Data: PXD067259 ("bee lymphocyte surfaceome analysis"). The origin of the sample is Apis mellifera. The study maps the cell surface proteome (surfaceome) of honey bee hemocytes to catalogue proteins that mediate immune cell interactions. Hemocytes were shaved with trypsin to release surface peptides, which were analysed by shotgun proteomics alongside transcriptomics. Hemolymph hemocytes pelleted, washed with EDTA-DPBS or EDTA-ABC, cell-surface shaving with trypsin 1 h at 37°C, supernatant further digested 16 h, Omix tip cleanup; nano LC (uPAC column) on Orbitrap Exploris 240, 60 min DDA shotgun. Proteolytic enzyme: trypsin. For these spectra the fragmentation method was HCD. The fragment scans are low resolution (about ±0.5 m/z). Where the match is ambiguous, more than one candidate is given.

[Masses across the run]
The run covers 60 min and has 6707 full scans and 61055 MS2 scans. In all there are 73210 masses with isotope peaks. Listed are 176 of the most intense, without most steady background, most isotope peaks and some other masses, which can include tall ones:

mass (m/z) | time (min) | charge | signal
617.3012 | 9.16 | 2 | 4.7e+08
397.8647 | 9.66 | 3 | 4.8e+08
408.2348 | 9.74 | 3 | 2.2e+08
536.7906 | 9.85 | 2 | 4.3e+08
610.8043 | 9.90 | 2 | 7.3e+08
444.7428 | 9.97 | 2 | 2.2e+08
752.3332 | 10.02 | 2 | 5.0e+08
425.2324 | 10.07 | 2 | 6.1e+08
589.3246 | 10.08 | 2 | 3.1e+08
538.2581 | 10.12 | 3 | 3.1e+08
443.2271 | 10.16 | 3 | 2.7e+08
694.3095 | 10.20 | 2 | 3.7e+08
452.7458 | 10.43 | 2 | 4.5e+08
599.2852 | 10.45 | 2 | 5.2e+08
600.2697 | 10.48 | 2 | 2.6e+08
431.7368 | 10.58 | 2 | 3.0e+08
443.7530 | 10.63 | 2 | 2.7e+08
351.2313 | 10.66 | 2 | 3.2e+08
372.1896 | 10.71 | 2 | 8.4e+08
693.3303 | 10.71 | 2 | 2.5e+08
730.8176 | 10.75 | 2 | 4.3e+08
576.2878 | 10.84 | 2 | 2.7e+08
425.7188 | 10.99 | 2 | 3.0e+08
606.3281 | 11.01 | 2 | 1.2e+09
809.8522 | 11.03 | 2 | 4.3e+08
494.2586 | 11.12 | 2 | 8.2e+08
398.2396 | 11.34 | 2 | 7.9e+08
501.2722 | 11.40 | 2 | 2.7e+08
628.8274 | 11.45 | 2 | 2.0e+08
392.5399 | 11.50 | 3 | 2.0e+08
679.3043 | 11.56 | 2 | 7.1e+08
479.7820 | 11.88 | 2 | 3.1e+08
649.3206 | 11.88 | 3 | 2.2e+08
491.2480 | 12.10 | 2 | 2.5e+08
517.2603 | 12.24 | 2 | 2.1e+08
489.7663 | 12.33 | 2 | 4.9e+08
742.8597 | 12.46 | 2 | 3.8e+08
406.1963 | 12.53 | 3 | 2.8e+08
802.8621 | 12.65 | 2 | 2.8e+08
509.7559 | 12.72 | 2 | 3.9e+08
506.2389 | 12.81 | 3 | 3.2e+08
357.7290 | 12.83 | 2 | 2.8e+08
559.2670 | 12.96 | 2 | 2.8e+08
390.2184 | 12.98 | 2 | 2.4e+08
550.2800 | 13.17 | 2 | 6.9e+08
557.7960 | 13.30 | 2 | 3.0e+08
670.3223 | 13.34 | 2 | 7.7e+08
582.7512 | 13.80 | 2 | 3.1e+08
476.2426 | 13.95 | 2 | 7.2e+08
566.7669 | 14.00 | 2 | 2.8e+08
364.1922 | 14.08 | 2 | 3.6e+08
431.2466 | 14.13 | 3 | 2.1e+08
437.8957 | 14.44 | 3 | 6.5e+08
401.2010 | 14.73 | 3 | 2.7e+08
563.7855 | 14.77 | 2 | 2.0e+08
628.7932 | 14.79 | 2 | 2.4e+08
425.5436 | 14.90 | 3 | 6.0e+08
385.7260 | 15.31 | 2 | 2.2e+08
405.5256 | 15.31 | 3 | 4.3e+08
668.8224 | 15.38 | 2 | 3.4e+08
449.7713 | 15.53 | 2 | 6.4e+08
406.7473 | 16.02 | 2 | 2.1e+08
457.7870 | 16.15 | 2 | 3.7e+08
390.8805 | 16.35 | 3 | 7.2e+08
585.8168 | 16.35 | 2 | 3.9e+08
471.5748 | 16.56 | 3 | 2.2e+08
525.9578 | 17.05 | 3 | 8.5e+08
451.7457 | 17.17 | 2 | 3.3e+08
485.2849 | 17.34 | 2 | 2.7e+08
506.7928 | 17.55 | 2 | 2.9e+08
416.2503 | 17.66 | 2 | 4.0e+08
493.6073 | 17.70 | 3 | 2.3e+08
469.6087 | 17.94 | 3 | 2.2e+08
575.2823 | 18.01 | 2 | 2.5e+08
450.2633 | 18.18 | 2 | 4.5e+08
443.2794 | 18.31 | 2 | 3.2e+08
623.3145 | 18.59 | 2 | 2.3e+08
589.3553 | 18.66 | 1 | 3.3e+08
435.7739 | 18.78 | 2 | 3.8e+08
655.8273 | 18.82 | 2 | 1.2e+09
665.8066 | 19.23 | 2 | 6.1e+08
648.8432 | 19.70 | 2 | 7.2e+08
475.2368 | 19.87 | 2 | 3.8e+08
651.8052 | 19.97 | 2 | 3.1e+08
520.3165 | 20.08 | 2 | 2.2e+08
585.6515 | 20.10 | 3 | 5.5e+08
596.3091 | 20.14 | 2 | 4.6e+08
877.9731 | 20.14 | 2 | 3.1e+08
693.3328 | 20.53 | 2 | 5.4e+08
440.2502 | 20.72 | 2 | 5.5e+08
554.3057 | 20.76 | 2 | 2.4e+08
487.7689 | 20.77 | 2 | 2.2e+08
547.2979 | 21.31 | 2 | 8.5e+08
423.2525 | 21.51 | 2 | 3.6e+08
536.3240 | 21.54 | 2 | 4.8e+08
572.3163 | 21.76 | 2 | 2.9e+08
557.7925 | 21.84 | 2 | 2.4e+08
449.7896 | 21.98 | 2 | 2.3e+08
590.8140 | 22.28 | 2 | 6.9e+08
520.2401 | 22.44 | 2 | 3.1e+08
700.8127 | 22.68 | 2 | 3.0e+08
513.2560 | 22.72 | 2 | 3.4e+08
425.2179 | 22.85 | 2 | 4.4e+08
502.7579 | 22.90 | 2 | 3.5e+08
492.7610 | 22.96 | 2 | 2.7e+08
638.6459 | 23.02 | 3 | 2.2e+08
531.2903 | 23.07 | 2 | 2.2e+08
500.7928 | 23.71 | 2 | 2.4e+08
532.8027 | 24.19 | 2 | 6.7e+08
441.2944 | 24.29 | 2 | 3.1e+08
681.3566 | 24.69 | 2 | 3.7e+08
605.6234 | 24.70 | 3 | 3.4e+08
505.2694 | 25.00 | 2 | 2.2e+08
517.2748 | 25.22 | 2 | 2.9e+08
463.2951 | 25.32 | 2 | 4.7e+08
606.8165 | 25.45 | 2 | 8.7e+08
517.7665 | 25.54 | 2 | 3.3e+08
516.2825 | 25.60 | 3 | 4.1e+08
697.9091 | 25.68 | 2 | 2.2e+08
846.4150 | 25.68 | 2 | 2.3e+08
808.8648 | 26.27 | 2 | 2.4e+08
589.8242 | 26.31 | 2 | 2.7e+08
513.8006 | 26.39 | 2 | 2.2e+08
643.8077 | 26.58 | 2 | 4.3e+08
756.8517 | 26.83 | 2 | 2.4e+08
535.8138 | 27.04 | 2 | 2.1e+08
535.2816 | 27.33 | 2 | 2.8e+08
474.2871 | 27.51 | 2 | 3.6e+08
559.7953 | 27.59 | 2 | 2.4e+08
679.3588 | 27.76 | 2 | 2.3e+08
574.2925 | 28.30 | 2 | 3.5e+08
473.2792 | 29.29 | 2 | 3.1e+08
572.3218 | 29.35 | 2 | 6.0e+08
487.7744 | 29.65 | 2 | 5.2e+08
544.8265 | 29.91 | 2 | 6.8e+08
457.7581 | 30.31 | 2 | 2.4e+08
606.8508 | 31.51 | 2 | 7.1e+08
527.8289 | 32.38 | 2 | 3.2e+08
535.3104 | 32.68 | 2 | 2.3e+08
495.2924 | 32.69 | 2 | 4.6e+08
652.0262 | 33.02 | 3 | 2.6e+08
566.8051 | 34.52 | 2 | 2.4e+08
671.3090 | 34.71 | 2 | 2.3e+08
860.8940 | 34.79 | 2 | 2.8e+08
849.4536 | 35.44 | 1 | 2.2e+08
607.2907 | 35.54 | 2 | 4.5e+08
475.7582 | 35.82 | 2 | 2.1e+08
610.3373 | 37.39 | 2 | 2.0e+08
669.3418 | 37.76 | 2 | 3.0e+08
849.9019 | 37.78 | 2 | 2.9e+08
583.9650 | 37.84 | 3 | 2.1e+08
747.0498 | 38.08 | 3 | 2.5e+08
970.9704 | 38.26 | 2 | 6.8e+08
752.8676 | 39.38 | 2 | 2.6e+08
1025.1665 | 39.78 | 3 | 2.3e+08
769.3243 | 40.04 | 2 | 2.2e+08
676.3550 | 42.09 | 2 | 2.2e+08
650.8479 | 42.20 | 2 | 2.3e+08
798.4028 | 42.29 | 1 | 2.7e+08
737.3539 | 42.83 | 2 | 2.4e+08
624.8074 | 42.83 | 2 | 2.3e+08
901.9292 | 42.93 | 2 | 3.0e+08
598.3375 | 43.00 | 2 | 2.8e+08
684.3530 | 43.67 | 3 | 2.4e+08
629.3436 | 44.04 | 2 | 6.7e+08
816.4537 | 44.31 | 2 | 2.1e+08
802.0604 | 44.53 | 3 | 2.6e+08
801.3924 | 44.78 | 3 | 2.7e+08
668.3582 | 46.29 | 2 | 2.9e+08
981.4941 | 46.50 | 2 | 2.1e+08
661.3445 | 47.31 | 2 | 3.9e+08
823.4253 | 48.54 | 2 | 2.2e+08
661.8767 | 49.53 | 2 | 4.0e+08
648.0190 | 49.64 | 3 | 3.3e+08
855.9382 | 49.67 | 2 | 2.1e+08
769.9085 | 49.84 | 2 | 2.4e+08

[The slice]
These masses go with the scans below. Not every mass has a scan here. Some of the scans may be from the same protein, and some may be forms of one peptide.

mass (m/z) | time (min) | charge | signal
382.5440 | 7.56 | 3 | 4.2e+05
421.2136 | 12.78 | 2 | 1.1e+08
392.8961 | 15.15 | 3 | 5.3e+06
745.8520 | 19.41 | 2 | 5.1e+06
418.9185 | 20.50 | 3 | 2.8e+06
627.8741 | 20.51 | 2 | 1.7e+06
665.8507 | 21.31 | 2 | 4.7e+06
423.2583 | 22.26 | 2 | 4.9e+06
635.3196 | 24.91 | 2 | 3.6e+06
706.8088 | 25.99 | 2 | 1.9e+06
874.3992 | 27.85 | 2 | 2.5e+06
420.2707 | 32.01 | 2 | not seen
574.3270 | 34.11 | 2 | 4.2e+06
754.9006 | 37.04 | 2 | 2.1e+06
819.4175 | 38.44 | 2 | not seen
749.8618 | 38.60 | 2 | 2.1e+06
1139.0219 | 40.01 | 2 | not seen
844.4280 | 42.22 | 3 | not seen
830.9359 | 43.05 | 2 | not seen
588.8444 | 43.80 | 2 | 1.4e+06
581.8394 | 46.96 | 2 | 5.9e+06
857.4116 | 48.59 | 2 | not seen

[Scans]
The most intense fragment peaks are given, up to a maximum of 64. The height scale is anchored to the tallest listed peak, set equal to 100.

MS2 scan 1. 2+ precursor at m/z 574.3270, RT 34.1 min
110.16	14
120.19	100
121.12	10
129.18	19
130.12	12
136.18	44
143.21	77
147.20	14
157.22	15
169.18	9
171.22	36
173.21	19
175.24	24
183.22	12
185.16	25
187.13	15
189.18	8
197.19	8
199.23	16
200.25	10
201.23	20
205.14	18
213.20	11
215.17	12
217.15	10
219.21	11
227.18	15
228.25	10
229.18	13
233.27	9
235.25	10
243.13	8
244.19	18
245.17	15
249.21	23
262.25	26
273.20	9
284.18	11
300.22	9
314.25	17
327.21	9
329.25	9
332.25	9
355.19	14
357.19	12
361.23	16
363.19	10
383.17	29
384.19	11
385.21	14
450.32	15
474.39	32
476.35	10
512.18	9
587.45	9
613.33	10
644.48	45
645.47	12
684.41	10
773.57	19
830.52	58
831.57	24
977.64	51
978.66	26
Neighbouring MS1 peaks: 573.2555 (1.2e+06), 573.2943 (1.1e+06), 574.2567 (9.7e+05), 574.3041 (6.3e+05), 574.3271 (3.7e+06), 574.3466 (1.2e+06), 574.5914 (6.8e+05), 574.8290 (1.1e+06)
Assigned peaks: 120.19 (Imm-F), 143.21 (a2+), 157.22 (y1-H2O+), 171.22 (b2+), 175.24 (y1+), 244.19 (y2-H2O+), 262.25 (y2+), 300.22 (b3-H2O+), 357.19 (b4-H2O+), 361.23 (y3+), 474.39 (y4+), 476.35 (a5+), 587.45 (y5+), 644.48 (y6+), 645.47 (y6+ isotope), 773.57 (y7+), 830.52 (y8+), 831.57 (y8+ isotope), 977.64 (y9+), 978.66 (y9+ isotope)
Ranking: {"AVFGEGILVSR": "very high"}

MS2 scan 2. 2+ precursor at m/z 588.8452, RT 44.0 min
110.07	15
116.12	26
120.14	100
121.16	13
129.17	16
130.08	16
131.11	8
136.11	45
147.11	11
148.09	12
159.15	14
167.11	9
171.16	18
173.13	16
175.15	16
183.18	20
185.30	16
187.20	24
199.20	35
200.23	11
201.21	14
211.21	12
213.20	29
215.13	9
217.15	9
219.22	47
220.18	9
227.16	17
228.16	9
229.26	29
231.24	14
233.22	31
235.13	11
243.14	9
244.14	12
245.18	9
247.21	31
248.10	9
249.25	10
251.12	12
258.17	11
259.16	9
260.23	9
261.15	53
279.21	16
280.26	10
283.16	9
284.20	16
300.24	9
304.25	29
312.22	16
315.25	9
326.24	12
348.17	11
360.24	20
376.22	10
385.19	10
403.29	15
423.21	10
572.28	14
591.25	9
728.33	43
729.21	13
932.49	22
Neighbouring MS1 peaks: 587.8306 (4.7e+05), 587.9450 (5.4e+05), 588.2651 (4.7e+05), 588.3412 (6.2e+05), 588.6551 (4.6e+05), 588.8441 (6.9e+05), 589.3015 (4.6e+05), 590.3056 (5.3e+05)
Assigned peaks: -
Ranking: unknown

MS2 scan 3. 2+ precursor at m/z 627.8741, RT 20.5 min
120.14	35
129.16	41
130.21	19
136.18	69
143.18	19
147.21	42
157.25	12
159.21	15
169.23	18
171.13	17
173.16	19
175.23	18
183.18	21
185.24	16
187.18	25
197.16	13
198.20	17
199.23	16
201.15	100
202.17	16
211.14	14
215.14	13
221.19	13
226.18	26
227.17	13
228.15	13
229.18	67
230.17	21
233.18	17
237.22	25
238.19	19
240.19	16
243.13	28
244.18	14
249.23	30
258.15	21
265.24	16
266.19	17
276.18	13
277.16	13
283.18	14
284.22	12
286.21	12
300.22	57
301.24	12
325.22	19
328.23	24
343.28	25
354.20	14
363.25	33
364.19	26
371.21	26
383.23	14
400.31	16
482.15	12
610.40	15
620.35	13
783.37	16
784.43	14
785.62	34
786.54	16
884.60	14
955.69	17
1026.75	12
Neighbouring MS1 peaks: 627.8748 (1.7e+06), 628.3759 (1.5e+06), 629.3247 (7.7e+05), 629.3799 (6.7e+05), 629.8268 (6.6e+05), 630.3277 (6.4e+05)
Assigned peaks: 129.16 (y1-H2O+), 147.21 (y1+), 201.15 (a2+), 211.14 (b2-H2O+), 229.18 (b2+), 300.22 (b3+), 343.28 (y3+), 371.21 (b4+), 785.62 (y7+), 786.54 (y7+ isotope), 884.60 (y8+), 955.69 (y9+), 1026.75 (y10+)
Ranking: {"DLAAVSLNKPVK": "very high"}

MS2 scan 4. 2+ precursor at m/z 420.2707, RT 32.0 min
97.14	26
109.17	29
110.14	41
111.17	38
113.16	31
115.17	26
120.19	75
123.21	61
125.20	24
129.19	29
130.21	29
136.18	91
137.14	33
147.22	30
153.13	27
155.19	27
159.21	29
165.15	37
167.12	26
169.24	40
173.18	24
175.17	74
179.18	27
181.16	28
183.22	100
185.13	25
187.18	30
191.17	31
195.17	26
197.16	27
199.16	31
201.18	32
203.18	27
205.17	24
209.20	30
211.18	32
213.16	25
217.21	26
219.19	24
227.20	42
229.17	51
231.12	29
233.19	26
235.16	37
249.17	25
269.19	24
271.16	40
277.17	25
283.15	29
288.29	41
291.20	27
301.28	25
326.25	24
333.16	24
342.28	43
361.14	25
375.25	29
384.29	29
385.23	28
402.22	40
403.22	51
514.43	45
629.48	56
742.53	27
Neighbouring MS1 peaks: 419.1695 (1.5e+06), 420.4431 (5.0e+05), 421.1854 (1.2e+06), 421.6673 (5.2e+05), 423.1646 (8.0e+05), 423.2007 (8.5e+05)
Assigned peaks: 175.17 (y1+), 183.22 (a2+), 211.18 (b2+), 288.29 (y2+), 326.25 (b3+), 384.29 (y3-NH3+), 514.43 (y4+), 629.48 (y5+), 742.53 (y6+)
Ranking: {"PIDILLR": "very high"}

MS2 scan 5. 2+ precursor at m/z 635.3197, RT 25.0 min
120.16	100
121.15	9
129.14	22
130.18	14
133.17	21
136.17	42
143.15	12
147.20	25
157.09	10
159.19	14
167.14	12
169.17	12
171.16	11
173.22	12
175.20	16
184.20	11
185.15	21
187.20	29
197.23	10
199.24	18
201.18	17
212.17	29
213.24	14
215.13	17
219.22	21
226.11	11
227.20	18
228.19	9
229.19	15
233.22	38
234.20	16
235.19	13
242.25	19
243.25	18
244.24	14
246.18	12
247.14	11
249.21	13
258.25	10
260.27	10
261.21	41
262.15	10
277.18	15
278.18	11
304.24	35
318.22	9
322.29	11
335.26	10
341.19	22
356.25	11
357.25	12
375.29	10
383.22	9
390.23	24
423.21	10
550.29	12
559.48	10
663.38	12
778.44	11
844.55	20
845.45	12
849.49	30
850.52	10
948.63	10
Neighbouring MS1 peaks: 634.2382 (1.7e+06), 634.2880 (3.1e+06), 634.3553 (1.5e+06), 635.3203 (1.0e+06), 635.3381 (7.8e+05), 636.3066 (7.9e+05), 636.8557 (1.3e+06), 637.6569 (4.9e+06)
Assigned peaks: 120.16 (Imm-F), 129.14 (y1-H2O+), 147.20 (y1+ or a2+), 157.09 (b2-H2O+), 175.20 (b2+), 304.24 (b3-H2O+), 318.22 (y3-NH3+), 322.29 (b3+), 335.26 (y3+), 550.29 (y5+), 663.38 (y6+), 778.44 (y7+), 849.49 (y8+), 850.52 (y8+ isotope), 948.63 (y9+)
Ranking: {"SSFVADLTNTSK": "very high"}

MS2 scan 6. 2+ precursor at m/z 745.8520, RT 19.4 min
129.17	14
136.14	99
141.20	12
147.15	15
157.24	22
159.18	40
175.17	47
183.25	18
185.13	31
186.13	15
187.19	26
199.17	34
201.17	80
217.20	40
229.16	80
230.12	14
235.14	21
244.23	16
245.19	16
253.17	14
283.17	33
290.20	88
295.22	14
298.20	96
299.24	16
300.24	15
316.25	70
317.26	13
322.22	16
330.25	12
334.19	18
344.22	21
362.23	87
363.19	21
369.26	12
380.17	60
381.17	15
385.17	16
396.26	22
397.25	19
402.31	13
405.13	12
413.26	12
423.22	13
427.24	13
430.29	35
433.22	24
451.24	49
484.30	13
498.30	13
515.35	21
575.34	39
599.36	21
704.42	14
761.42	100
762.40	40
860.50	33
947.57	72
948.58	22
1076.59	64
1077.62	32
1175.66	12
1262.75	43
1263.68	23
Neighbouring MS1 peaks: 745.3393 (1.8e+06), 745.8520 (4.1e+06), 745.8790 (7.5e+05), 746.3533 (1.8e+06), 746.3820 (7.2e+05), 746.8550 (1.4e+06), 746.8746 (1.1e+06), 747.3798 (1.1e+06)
Assigned peaks: 157.24 (y1-H2O+), 175.17 (y1+), 201.17 (a2+), 229.16 (b2+), 290.20 (y2+), 298.20 (b3-H2O+), 316.25 (b3+), 405.13 (y3+), 575.34 (y5+), 704.42 (y6+), 761.42 (y7+), 762.40 (y7+ isotope), 860.50 (y8+), 947.57 (y9+), 948.58 (y9+ isotope), 1076.59 (y10+), 1077.62 (y10+ isotope), 1175.66 (y11+), 1262.75 (y12+), 1263.68 (y12+ isotope)
Ranking: {"VESVESVGEGIDDR": "very high"}

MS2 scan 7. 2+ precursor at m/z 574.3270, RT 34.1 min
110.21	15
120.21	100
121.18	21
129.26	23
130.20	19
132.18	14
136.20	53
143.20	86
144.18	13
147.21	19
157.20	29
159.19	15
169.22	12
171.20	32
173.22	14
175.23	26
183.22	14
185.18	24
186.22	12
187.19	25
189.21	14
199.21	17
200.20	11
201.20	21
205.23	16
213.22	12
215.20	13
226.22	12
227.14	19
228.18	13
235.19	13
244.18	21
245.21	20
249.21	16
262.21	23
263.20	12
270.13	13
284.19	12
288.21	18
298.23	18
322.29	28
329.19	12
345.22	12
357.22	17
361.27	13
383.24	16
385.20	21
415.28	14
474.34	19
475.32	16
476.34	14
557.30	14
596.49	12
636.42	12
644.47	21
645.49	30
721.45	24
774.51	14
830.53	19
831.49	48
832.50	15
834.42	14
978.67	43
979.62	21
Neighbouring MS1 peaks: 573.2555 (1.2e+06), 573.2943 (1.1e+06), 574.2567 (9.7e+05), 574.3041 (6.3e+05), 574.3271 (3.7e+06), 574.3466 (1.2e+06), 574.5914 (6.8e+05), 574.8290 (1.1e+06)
Same precursor as scan 1 and at about the same time. Shared peaks include scan 1's b2+, y1+, y2+, y3+, y4+, y6+ and y8+.
Assigned peaks: 120.21 (Imm-F), 143.20 (a2+), 157.20 (y1-H2O+), 171.20 (b2+), 175.23 (y1+), 244.18 (y2-H2O+), 262.21 (y2+), 357.22 (b4-H2O+), 361.27 (y3+), 474.34 (y4+), 644.47 (y6+), 830.53 (y8+)
Ranking: {"AVFGEGILVSR": "very high"}

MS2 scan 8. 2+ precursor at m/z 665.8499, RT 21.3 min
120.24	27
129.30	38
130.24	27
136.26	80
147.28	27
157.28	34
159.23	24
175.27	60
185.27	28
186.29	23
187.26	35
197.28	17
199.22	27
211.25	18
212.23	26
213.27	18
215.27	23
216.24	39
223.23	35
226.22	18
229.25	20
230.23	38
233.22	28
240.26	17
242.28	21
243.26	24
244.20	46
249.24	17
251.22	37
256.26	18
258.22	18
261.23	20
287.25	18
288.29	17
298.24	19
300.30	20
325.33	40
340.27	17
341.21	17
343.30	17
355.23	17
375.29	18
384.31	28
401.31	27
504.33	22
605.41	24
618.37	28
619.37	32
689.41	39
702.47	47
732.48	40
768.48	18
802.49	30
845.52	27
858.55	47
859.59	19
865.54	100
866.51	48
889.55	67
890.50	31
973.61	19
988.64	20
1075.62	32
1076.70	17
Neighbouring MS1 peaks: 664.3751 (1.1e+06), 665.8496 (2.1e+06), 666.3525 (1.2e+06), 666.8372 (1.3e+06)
Assigned peaks: 129.30 (a2+), 157.28 (b2+ or y1-H2O+), 175.27 (y1+), 256.26 (b3+), 287.25 (y2-NH3+), 325.33 (b4-H2O+), 343.30 (b4+), 618.37 (y5+), 689.41 (y6+), 802.49 (y7+), 889.55 (y8+), 890.50 (y8+ isotope), 988.64 (y9+), 1075.62 (y10+), 1076.70 (y10+ isotope)
Ranking: {"VGVSVSLAGEQER": "high"}

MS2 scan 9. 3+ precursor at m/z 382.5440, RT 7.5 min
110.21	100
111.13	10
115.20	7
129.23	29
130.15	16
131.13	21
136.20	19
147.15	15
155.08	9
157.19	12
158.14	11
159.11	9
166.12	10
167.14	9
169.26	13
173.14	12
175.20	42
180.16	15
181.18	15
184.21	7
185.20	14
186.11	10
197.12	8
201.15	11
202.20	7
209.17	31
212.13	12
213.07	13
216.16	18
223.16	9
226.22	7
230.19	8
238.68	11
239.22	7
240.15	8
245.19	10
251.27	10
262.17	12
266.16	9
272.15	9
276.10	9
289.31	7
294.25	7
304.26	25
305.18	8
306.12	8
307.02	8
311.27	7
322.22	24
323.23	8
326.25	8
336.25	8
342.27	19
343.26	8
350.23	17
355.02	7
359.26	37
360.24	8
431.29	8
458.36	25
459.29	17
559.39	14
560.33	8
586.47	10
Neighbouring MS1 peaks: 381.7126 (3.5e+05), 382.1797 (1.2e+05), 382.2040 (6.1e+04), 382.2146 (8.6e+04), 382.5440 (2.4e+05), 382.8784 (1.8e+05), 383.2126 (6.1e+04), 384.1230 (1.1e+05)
Assigned peaks: 110.21 (Imm-H), 157.19 (y1-H2O+), 175.20 (y1+), 209.17 (b2+), 245.19 (y2-NH3+), 262.17 (y2+), 304.26 (b3-H2O+), 322.22 (b3+), 342.27 (y3-NH3+), 359.26 (y3+), 360.24 (y3+ isotope), 458.36 (y4+), 559.39 (y5+)
Ranking: {"HALHQTVPSR": "very high"}

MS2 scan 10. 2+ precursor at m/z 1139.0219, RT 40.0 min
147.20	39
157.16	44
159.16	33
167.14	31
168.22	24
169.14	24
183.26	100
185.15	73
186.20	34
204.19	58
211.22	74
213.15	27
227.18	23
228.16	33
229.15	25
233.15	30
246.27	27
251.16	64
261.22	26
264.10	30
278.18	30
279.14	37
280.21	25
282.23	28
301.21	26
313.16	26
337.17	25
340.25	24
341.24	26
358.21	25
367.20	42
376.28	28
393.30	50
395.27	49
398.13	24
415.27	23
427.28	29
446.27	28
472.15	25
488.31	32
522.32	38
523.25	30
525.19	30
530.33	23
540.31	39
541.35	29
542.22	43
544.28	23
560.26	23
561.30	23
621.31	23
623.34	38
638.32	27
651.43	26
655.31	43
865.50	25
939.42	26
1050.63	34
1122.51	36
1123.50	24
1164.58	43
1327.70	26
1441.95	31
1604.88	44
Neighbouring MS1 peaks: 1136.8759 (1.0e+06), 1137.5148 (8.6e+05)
Assigned peaks: 147.20 (y1+), 228.16 (y2-H2O+), 246.27 (y2+), 251.16 (a2+), 261.22 (b2-H2O+), 279.14 (b2+), 358.21 (b3-H2O+), 376.28 (b3+ or y3-NH3+), 393.30 (y3+), 522.32 (y4+), 542.22 (b5-H2O+), 560.26 (b5+), 621.31 (y5+), 865.50 (y7+), 1050.63 (y9+), 1164.58 (y10+), 1327.70 (y11+), 1604.88 (y13+)
Ranking: {"DYPSPIYNYNGQDEVEFVK": "very high"}

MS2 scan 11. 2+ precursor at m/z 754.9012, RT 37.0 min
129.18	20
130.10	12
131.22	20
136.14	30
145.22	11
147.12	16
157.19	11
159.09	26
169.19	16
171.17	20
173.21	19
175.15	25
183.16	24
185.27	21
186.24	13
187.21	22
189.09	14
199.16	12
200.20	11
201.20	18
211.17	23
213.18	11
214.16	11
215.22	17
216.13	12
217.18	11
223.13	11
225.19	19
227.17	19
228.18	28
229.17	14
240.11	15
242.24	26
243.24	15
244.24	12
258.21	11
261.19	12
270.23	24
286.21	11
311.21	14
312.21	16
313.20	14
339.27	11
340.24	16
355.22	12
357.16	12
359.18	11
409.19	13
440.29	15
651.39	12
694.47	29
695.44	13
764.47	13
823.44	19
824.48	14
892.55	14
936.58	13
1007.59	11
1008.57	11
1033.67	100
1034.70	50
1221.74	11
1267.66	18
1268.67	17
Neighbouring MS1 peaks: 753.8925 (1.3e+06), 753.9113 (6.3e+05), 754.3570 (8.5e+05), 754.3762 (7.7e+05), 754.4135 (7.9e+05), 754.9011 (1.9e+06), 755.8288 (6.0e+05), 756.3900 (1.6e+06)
Assigned peaks: 157.19 (y1-H2O+), 159.09 (a2+), 169.19 (b2-H2O+), 175.15 (y1+), 187.21 (b2+), 258.21 (y2-H2O+), 270.23 (b3-H2O+), 357.16 (b4-H2O+), 694.47 (y6+), 695.44 (y6+ isotope), 823.44 (y7+), 936.58 (y8+), 1033.67 (y9+), 1034.70 (y9+ isotope), 1221.74 (y11+)
Ranking: {"VSTSTPLEGFTLTR": "very high"}

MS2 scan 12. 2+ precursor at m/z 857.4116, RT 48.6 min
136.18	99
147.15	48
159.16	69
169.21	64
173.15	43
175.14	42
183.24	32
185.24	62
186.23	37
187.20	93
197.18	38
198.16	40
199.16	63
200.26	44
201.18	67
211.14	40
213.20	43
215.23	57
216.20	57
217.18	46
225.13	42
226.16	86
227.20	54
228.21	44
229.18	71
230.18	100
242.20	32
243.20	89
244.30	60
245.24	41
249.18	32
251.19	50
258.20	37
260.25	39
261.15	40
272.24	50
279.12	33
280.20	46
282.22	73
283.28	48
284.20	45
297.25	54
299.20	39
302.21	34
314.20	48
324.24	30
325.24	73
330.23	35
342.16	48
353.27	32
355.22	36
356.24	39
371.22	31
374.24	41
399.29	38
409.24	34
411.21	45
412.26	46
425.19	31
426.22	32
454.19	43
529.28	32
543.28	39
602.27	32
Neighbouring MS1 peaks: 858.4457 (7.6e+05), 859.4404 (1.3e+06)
Assigned peaks: 136.18 (Imm-Y), 147.15 (y1+), 159.16 (Imm-W), 215.23 (a2+), 243.20 (b2+), 260.25 (y2+), 314.20 (a3+), 342.16 (b3+)
Ranking: {"QNVEYMTDLSSWLK": "high"}

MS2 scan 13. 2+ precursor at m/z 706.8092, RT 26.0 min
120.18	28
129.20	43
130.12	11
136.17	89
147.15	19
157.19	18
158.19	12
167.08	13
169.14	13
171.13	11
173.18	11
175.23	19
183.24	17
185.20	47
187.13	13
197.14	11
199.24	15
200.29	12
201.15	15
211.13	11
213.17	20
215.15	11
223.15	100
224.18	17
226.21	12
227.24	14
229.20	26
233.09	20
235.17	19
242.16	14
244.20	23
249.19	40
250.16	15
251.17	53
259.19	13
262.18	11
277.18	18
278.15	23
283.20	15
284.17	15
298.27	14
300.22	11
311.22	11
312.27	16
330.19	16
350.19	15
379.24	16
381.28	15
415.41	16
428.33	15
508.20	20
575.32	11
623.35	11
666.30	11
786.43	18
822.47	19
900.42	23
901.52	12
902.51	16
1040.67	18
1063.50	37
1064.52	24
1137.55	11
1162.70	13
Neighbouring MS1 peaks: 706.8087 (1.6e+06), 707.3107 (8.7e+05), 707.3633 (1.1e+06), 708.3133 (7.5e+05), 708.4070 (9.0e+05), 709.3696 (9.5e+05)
Assigned peaks: 120.18 (Imm-F), 136.17 (Imm-Y), 157.19 (y1-H2O+), 175.23 (y1+), 215.15 (y2-NH3+), 223.15 (a2+), 233.09 (b2-H2O+), 251.17 (b2+), 312.27 (y5++), 350.19 (b3+), 379.24 (y3+), 508.20 (y4+), 623.35 (y5+), 786.43 (y6+), 900.42 (y7+), 901.52 (y7+ isotope), 1063.50 (y8+), 1064.52 (y8+ isotope), 1162.70 (y9+)
Ranking: {"SYVYNYDEFGR": "very high"}

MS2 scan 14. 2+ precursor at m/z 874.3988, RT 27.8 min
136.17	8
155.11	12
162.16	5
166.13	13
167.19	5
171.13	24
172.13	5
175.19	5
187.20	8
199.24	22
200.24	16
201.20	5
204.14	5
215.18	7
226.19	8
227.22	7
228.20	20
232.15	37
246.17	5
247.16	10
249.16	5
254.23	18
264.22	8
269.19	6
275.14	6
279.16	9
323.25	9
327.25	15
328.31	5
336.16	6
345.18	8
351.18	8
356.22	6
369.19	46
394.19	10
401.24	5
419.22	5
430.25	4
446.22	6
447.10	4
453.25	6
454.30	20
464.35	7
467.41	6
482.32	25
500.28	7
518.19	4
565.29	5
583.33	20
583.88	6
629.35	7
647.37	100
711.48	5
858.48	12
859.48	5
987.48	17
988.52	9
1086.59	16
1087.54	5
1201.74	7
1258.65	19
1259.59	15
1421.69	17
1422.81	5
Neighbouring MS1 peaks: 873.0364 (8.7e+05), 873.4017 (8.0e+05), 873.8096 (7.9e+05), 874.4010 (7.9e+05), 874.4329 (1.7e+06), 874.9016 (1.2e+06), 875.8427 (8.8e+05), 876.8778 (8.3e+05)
Assigned peaks: 136.17 (Imm-Y), 171.13 (a2+), 175.19 (y1+), 199.24 (b2+), 215.18 (y2-NH3+), 232.15 (y2+), 327.25 (b3+), 858.48 (y7+), 859.48 (y7+ isotope), 987.48 (y8+), 988.52 (y8+ isotope), 1086.59 (y9+), 1087.54 (y9+ isotope), 1201.74 (y10+), 1258.65 (y11+), 1259.59 (y11+ isotope), 1421.69 (y12+), 1422.81 (y12+ isotope)
Ranking: {"VVQYGDVEFNSYDGR": "very high"}

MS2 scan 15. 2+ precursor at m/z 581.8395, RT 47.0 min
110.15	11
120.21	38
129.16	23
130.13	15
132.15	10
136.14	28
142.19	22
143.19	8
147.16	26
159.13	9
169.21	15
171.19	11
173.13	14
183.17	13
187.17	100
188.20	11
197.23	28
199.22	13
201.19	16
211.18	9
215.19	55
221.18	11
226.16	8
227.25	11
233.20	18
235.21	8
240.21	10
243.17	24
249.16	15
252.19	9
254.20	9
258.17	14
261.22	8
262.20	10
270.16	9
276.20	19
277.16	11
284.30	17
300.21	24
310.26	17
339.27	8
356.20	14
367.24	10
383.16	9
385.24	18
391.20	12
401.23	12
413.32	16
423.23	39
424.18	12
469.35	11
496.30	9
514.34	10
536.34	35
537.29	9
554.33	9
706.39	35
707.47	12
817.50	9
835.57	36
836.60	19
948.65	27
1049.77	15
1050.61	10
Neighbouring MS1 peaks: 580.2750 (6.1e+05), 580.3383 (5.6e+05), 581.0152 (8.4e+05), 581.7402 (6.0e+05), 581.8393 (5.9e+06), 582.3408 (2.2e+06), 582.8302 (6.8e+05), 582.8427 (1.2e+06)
Assigned peaks: 120.21 (Imm-F), 129.16 (y1-H2O+), 147.16 (y1+), 187.17 (a2+), 197.23 (b2-H2O+), 215.19 (b2+), 258.17 (y2-H2O+), 276.20 (y2+), 300.21 (a3+), 310.26 (b3-H2O+), 423.23 (y3+), 424.18 (y3+ isotope), 496.30 (b5-H2O+), 514.34 (b5+), 536.34 (y4+), 537.29 (y4+ isotope), 706.39 (y6+), 707.47 (y6+ isotope), 817.50 (y7-H2O+), 835.57 (y7+), 836.60 (y7+ isotope), 948.65 (y8+), 1049.77 (y9+), 1050.61 (y9+ isotope)
Ranking: {"ITIEGILFEK": "very high"}

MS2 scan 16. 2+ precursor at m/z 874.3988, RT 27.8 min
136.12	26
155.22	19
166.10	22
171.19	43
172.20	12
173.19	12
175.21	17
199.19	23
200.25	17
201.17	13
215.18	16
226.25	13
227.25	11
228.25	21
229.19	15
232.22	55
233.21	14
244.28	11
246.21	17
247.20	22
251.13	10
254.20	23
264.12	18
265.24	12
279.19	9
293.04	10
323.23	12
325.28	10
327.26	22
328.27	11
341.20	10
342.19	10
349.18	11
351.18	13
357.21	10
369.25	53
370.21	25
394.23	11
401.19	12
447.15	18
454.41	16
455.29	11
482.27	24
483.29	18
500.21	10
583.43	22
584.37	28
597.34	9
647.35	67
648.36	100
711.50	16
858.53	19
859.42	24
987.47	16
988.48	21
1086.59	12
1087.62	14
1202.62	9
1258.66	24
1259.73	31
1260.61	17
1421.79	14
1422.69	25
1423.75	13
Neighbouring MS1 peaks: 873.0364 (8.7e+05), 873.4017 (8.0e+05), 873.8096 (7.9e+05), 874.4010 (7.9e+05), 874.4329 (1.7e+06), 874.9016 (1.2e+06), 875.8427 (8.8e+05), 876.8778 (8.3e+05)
Same precursor as scan 14 and at about the same time. The peaks in common include that scan's b3+, y1+, y2+, y7+, y8+, y9+, y11+ and y12+.
Assigned peaks: 136.12 (Imm-Y), 171.19 (a2+), 175.21 (y1+), 199.19 (b2+), 215.18 (y2-NH3+), 232.22 (y2+), 327.26 (b3+), 597.34 (y5+), 711.50 (y6+ or y12++), 858.53 (y7+), 987.47 (y8+), 1086.59 (y9+), 1258.66 (y11+), 1421.79 (y12+)
Ranking: {"VVQYGDVEFNSYDGR": "very high"}

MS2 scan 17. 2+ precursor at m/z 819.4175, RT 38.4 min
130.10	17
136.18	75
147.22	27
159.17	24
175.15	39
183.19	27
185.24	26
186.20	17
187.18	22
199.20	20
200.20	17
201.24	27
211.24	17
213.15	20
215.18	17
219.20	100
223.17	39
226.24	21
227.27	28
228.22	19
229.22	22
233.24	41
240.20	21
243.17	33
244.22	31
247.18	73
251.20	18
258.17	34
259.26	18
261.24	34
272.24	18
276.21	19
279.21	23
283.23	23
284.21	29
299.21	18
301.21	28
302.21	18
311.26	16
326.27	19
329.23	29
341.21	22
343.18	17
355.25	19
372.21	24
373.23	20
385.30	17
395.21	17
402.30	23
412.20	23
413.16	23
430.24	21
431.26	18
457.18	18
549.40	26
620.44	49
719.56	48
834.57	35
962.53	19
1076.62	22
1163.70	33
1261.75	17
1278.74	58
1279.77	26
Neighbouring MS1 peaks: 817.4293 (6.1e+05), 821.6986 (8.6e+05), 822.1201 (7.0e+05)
Assigned peaks: 175.15 (y1+), 219.20 (a2+), 229.22 (b2-H2O+), 247.18 (b2+), 385.30 (y3-NH3+), 402.30 (y3+), 549.40 (y4+), 620.44 (y5+), 719.56 (y6+), 834.57 (y7+), 962.53 (y8+), 1076.62 (y9+), 1163.70 (y10+), 1278.74 (y11+), 1279.77 (y11+ isotope)
Ranking: {"VFIDSNQDVAFNLR": "very high"}

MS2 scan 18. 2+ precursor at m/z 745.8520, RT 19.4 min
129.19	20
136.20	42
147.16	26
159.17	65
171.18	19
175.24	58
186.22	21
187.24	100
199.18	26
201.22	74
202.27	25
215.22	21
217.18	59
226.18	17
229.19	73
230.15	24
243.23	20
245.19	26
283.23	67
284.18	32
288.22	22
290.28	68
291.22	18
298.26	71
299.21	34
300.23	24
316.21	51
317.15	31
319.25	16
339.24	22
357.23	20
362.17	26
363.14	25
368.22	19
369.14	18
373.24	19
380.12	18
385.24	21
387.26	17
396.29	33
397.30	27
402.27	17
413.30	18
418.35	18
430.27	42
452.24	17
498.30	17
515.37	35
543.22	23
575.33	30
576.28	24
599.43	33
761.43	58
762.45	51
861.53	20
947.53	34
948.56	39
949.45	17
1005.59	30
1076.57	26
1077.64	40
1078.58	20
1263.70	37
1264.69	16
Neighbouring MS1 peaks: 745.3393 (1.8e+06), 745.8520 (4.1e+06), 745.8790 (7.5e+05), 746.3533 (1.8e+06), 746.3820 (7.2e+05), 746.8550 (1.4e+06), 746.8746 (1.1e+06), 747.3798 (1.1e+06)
Same precursor as scan 6 and at about the same time. The peaks in common include that scan's b2+, b3+, y1+, y2+, y5+, y7+, y9+ and y10+.
Assigned peaks: 175.24 (y1+), 201.22 (a2+), 229.19 (b2+), 288.22 (a3+), 290.28 (y2+), 298.26 (b3-H2O+), 316.21 (b3+), 387.26 (a4+ or y3-H2O+), 575.33 (y5+), 761.43 (y7+), 947.53 (y9+), 1076.57 (y10+)
Ranking: {"VESVESVGEGIDDR": "very high"}

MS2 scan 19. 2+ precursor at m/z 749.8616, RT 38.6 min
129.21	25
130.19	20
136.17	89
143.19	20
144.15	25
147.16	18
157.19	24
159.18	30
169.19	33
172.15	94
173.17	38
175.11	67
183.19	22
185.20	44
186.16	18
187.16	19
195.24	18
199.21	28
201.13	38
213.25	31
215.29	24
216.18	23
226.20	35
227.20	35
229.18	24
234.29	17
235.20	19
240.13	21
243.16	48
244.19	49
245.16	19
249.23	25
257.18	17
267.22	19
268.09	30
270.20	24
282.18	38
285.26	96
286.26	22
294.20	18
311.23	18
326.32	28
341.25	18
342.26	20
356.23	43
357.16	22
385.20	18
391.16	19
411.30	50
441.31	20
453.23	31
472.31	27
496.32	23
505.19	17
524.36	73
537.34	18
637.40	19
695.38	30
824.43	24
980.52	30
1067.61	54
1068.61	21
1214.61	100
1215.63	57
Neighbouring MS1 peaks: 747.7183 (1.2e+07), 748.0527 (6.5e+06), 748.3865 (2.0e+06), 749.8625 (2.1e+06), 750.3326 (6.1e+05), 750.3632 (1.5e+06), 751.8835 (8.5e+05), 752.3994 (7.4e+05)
Assigned peaks: 136.17 (Imm-Y), 144.15 (a2+), 157.19 (y1-H2O+), 172.15 (b2+), 175.11 (y1+), 257.18 (a3+), 267.22 (b3-H2O+), 268.09 (b3-NH3+), 285.26 (b3+), 453.23 (y3+), 695.38 (y5+), 824.43 (y6+), 980.52 (y8+), 1067.61 (y9+), 1068.61 (y9+ isotope), 1214.61 (y10+), 1215.63 (y10+ isotope)
Ranking: {"NGIFSGVELEYDR": "very high"}

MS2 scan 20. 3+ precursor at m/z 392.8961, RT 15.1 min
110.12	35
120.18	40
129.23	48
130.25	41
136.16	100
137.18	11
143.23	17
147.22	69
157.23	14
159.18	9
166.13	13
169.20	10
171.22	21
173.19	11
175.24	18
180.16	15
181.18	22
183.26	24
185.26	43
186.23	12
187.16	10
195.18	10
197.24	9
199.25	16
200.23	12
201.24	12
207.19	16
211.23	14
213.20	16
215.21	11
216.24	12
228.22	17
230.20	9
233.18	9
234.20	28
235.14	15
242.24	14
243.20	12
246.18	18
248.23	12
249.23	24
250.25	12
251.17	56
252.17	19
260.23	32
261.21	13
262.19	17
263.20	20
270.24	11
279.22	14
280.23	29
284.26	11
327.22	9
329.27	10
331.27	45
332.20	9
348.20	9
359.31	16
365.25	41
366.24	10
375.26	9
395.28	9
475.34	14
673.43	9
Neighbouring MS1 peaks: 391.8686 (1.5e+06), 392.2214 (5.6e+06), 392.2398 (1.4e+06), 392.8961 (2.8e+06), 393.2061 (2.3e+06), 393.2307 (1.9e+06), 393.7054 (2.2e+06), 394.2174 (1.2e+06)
Assigned peaks: 110.12 (Imm-H), 129.23 (y1-H2O+), 147.22 (y1+), 183.26 (b3++), 233.18 (b2-H2O+), 242.24 (y2-H2O+), 251.17 (b2+), 260.23 (y2+), 348.20 (b3-NH3+), 359.31 (y3+), 365.25 (b3+), 366.24 (b3+ isotope)
Ranking: {"LHNPDAAVVIK": "high"}

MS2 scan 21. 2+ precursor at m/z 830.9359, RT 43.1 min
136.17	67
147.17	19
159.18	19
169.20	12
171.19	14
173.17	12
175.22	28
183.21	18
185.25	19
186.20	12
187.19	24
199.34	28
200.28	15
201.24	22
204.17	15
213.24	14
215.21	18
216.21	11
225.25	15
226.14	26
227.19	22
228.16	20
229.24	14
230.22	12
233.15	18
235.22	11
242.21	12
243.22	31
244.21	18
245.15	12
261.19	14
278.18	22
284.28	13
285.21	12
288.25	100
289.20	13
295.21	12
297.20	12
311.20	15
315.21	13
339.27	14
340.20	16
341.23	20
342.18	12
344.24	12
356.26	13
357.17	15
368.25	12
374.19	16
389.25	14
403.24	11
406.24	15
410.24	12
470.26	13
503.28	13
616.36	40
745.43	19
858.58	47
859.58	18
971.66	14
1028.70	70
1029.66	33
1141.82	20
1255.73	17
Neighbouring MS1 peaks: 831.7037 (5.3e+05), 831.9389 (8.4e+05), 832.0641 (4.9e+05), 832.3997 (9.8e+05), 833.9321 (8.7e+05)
Assigned peaks: 175.22 (y1+), 261.19 (b2-NH3+), 278.18 (b2+), 288.25 (y2+), 389.25 (b3-NH3+), 403.24 (y3+), 406.24 (b3+), 503.28 (b4-NH3+), 616.36 (y6+ or b5-NH3+), 745.43 (y7+), 858.58 (y8+), 859.58 (y8+ isotope), 971.66 (y9+), 1028.70 (y10+), 1029.66 (y10+ isotope), 1141.82 (y11+), 1255.73 (y12+)
Ranking: {"YNQNLGILEGVGDLR": "very high"}

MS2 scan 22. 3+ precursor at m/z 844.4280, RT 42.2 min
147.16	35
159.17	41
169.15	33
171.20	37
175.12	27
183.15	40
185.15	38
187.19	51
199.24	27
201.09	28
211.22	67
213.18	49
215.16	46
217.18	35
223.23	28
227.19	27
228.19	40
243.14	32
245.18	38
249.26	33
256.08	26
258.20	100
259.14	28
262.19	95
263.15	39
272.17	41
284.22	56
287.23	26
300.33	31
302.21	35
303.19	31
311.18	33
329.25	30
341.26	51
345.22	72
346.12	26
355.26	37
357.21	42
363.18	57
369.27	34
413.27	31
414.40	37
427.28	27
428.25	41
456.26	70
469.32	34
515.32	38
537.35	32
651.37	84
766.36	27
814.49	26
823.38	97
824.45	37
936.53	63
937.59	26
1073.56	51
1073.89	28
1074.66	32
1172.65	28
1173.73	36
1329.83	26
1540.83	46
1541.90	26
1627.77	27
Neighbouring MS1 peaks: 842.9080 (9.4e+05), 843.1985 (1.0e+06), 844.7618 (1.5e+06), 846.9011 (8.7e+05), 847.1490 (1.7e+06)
Assigned peaks: 175.12 (y1+), 245.18 (b2-NH3+), 262.19 (b2+), 345.22 (b3-H2O+), 363.18 (b3+), 651.37 (y5+), 766.36 (y6+), 814.49 (y15++), 823.38 (y7+), 824.45 (y7+ isotope), 936.53 (y8+), 937.59 (y8+ isotope), 1073.56 (y9+), 1172.65 (y10+), 1540.83 (y14+), 1541.90 (y14+ isotope), 1627.77 (y15+)
Ranking: {"FNTISAVAVSPDGVVHIGDQANYR isolated at M+1": "very high"}

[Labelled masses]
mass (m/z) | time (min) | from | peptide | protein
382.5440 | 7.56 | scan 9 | HALHQTVPSR | Tenascin-like protein (A0A7M7IE49)
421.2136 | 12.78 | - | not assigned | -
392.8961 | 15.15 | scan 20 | LHNPDAAVVIK | Tenascin-like protein (A0A7M7IE49)
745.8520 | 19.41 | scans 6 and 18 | VESVESVGEGIDDR | Tenascin-like protein (A0A7M7IE49)
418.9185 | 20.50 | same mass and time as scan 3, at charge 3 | DLAAVSLNKPVK | RNA helicase (A0A7M7IGT1)
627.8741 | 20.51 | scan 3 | DLAAVSLNKPVK | RNA helicase (A0A7M7IGT1)
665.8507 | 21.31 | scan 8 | VGVSVSLAGEQER | RNA helicase (A0A7M7IGT1)
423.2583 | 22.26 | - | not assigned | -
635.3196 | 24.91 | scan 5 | SSFVADLTNTSK | RNA helicase (A0A7M7IGT1)
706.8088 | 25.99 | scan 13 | SYVYNYDEFGR | Tenascin-like protein (A0A7M7IE49)
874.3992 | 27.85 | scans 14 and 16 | VVQYGDVEFNSYDGR | Tenascin-like protein (A0A7M7IE49)
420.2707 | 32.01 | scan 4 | PIDILLR | Tenascin-like protein (A0A7M7IE49)
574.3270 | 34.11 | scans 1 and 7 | AVFGEGILVSR | Tenascin-like protein (A0A7M7IE49)
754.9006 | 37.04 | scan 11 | VSTSTPLEGFTLTR | Tenascin-like protein (A0A7M7IE49)
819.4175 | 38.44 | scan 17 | VFIDSNQDVAFNLR | RNA helicase (A0A7M7IGT1)
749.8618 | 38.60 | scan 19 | NGIFSGVELEYDR | Tenascin-like protein (A0A7M7IE49)
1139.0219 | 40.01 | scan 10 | DYPSPIYNYNGQDEVEFVK | Tenascin-like protein (A0A7M7IE49)
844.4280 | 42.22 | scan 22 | FNTISAVAVSPDGVVHIGDQANYR isolated at M+1 | Tenascin-like protein (A0A7M7IE49)
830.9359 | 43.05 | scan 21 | YNQNLGILEGVGDLR | Tenascin-like protein (A0A7M7IE49)
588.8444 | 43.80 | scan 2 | not assigned | -
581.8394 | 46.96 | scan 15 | ITIEGILFEK | Tenascin-like protein (A0A7M7IE49)
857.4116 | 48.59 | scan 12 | QNVEYMTDLSSWLK | Tenascin-like protein (A0A7M7IE49)

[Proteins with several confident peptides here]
- Scans 1, 4, 6, 7, 9, 10, 11, 12, 13, 14, 15, 16, 18, 19, 20, 21 and 22: 14 peptides of Tenascin-like protein (LOC410739, A0A7M7IE49). These scans cover residues 16-25, 210-223, 628-646, 1455-1461, 1527-1540, 1685-1694, 2117-2140, 2276-2286, 2472-2484, 2710-2724, 2850-2864, 3065-3078, 3159-3169 and 3256-3266 of its 3371 residues.
- Scans 3, 5, 8 and 17: 4 peptides of RNA helicase (726537, A0A7M7IGT1). These scans cover residues 350-375, 499-511 and 690-701 of its 739 residues.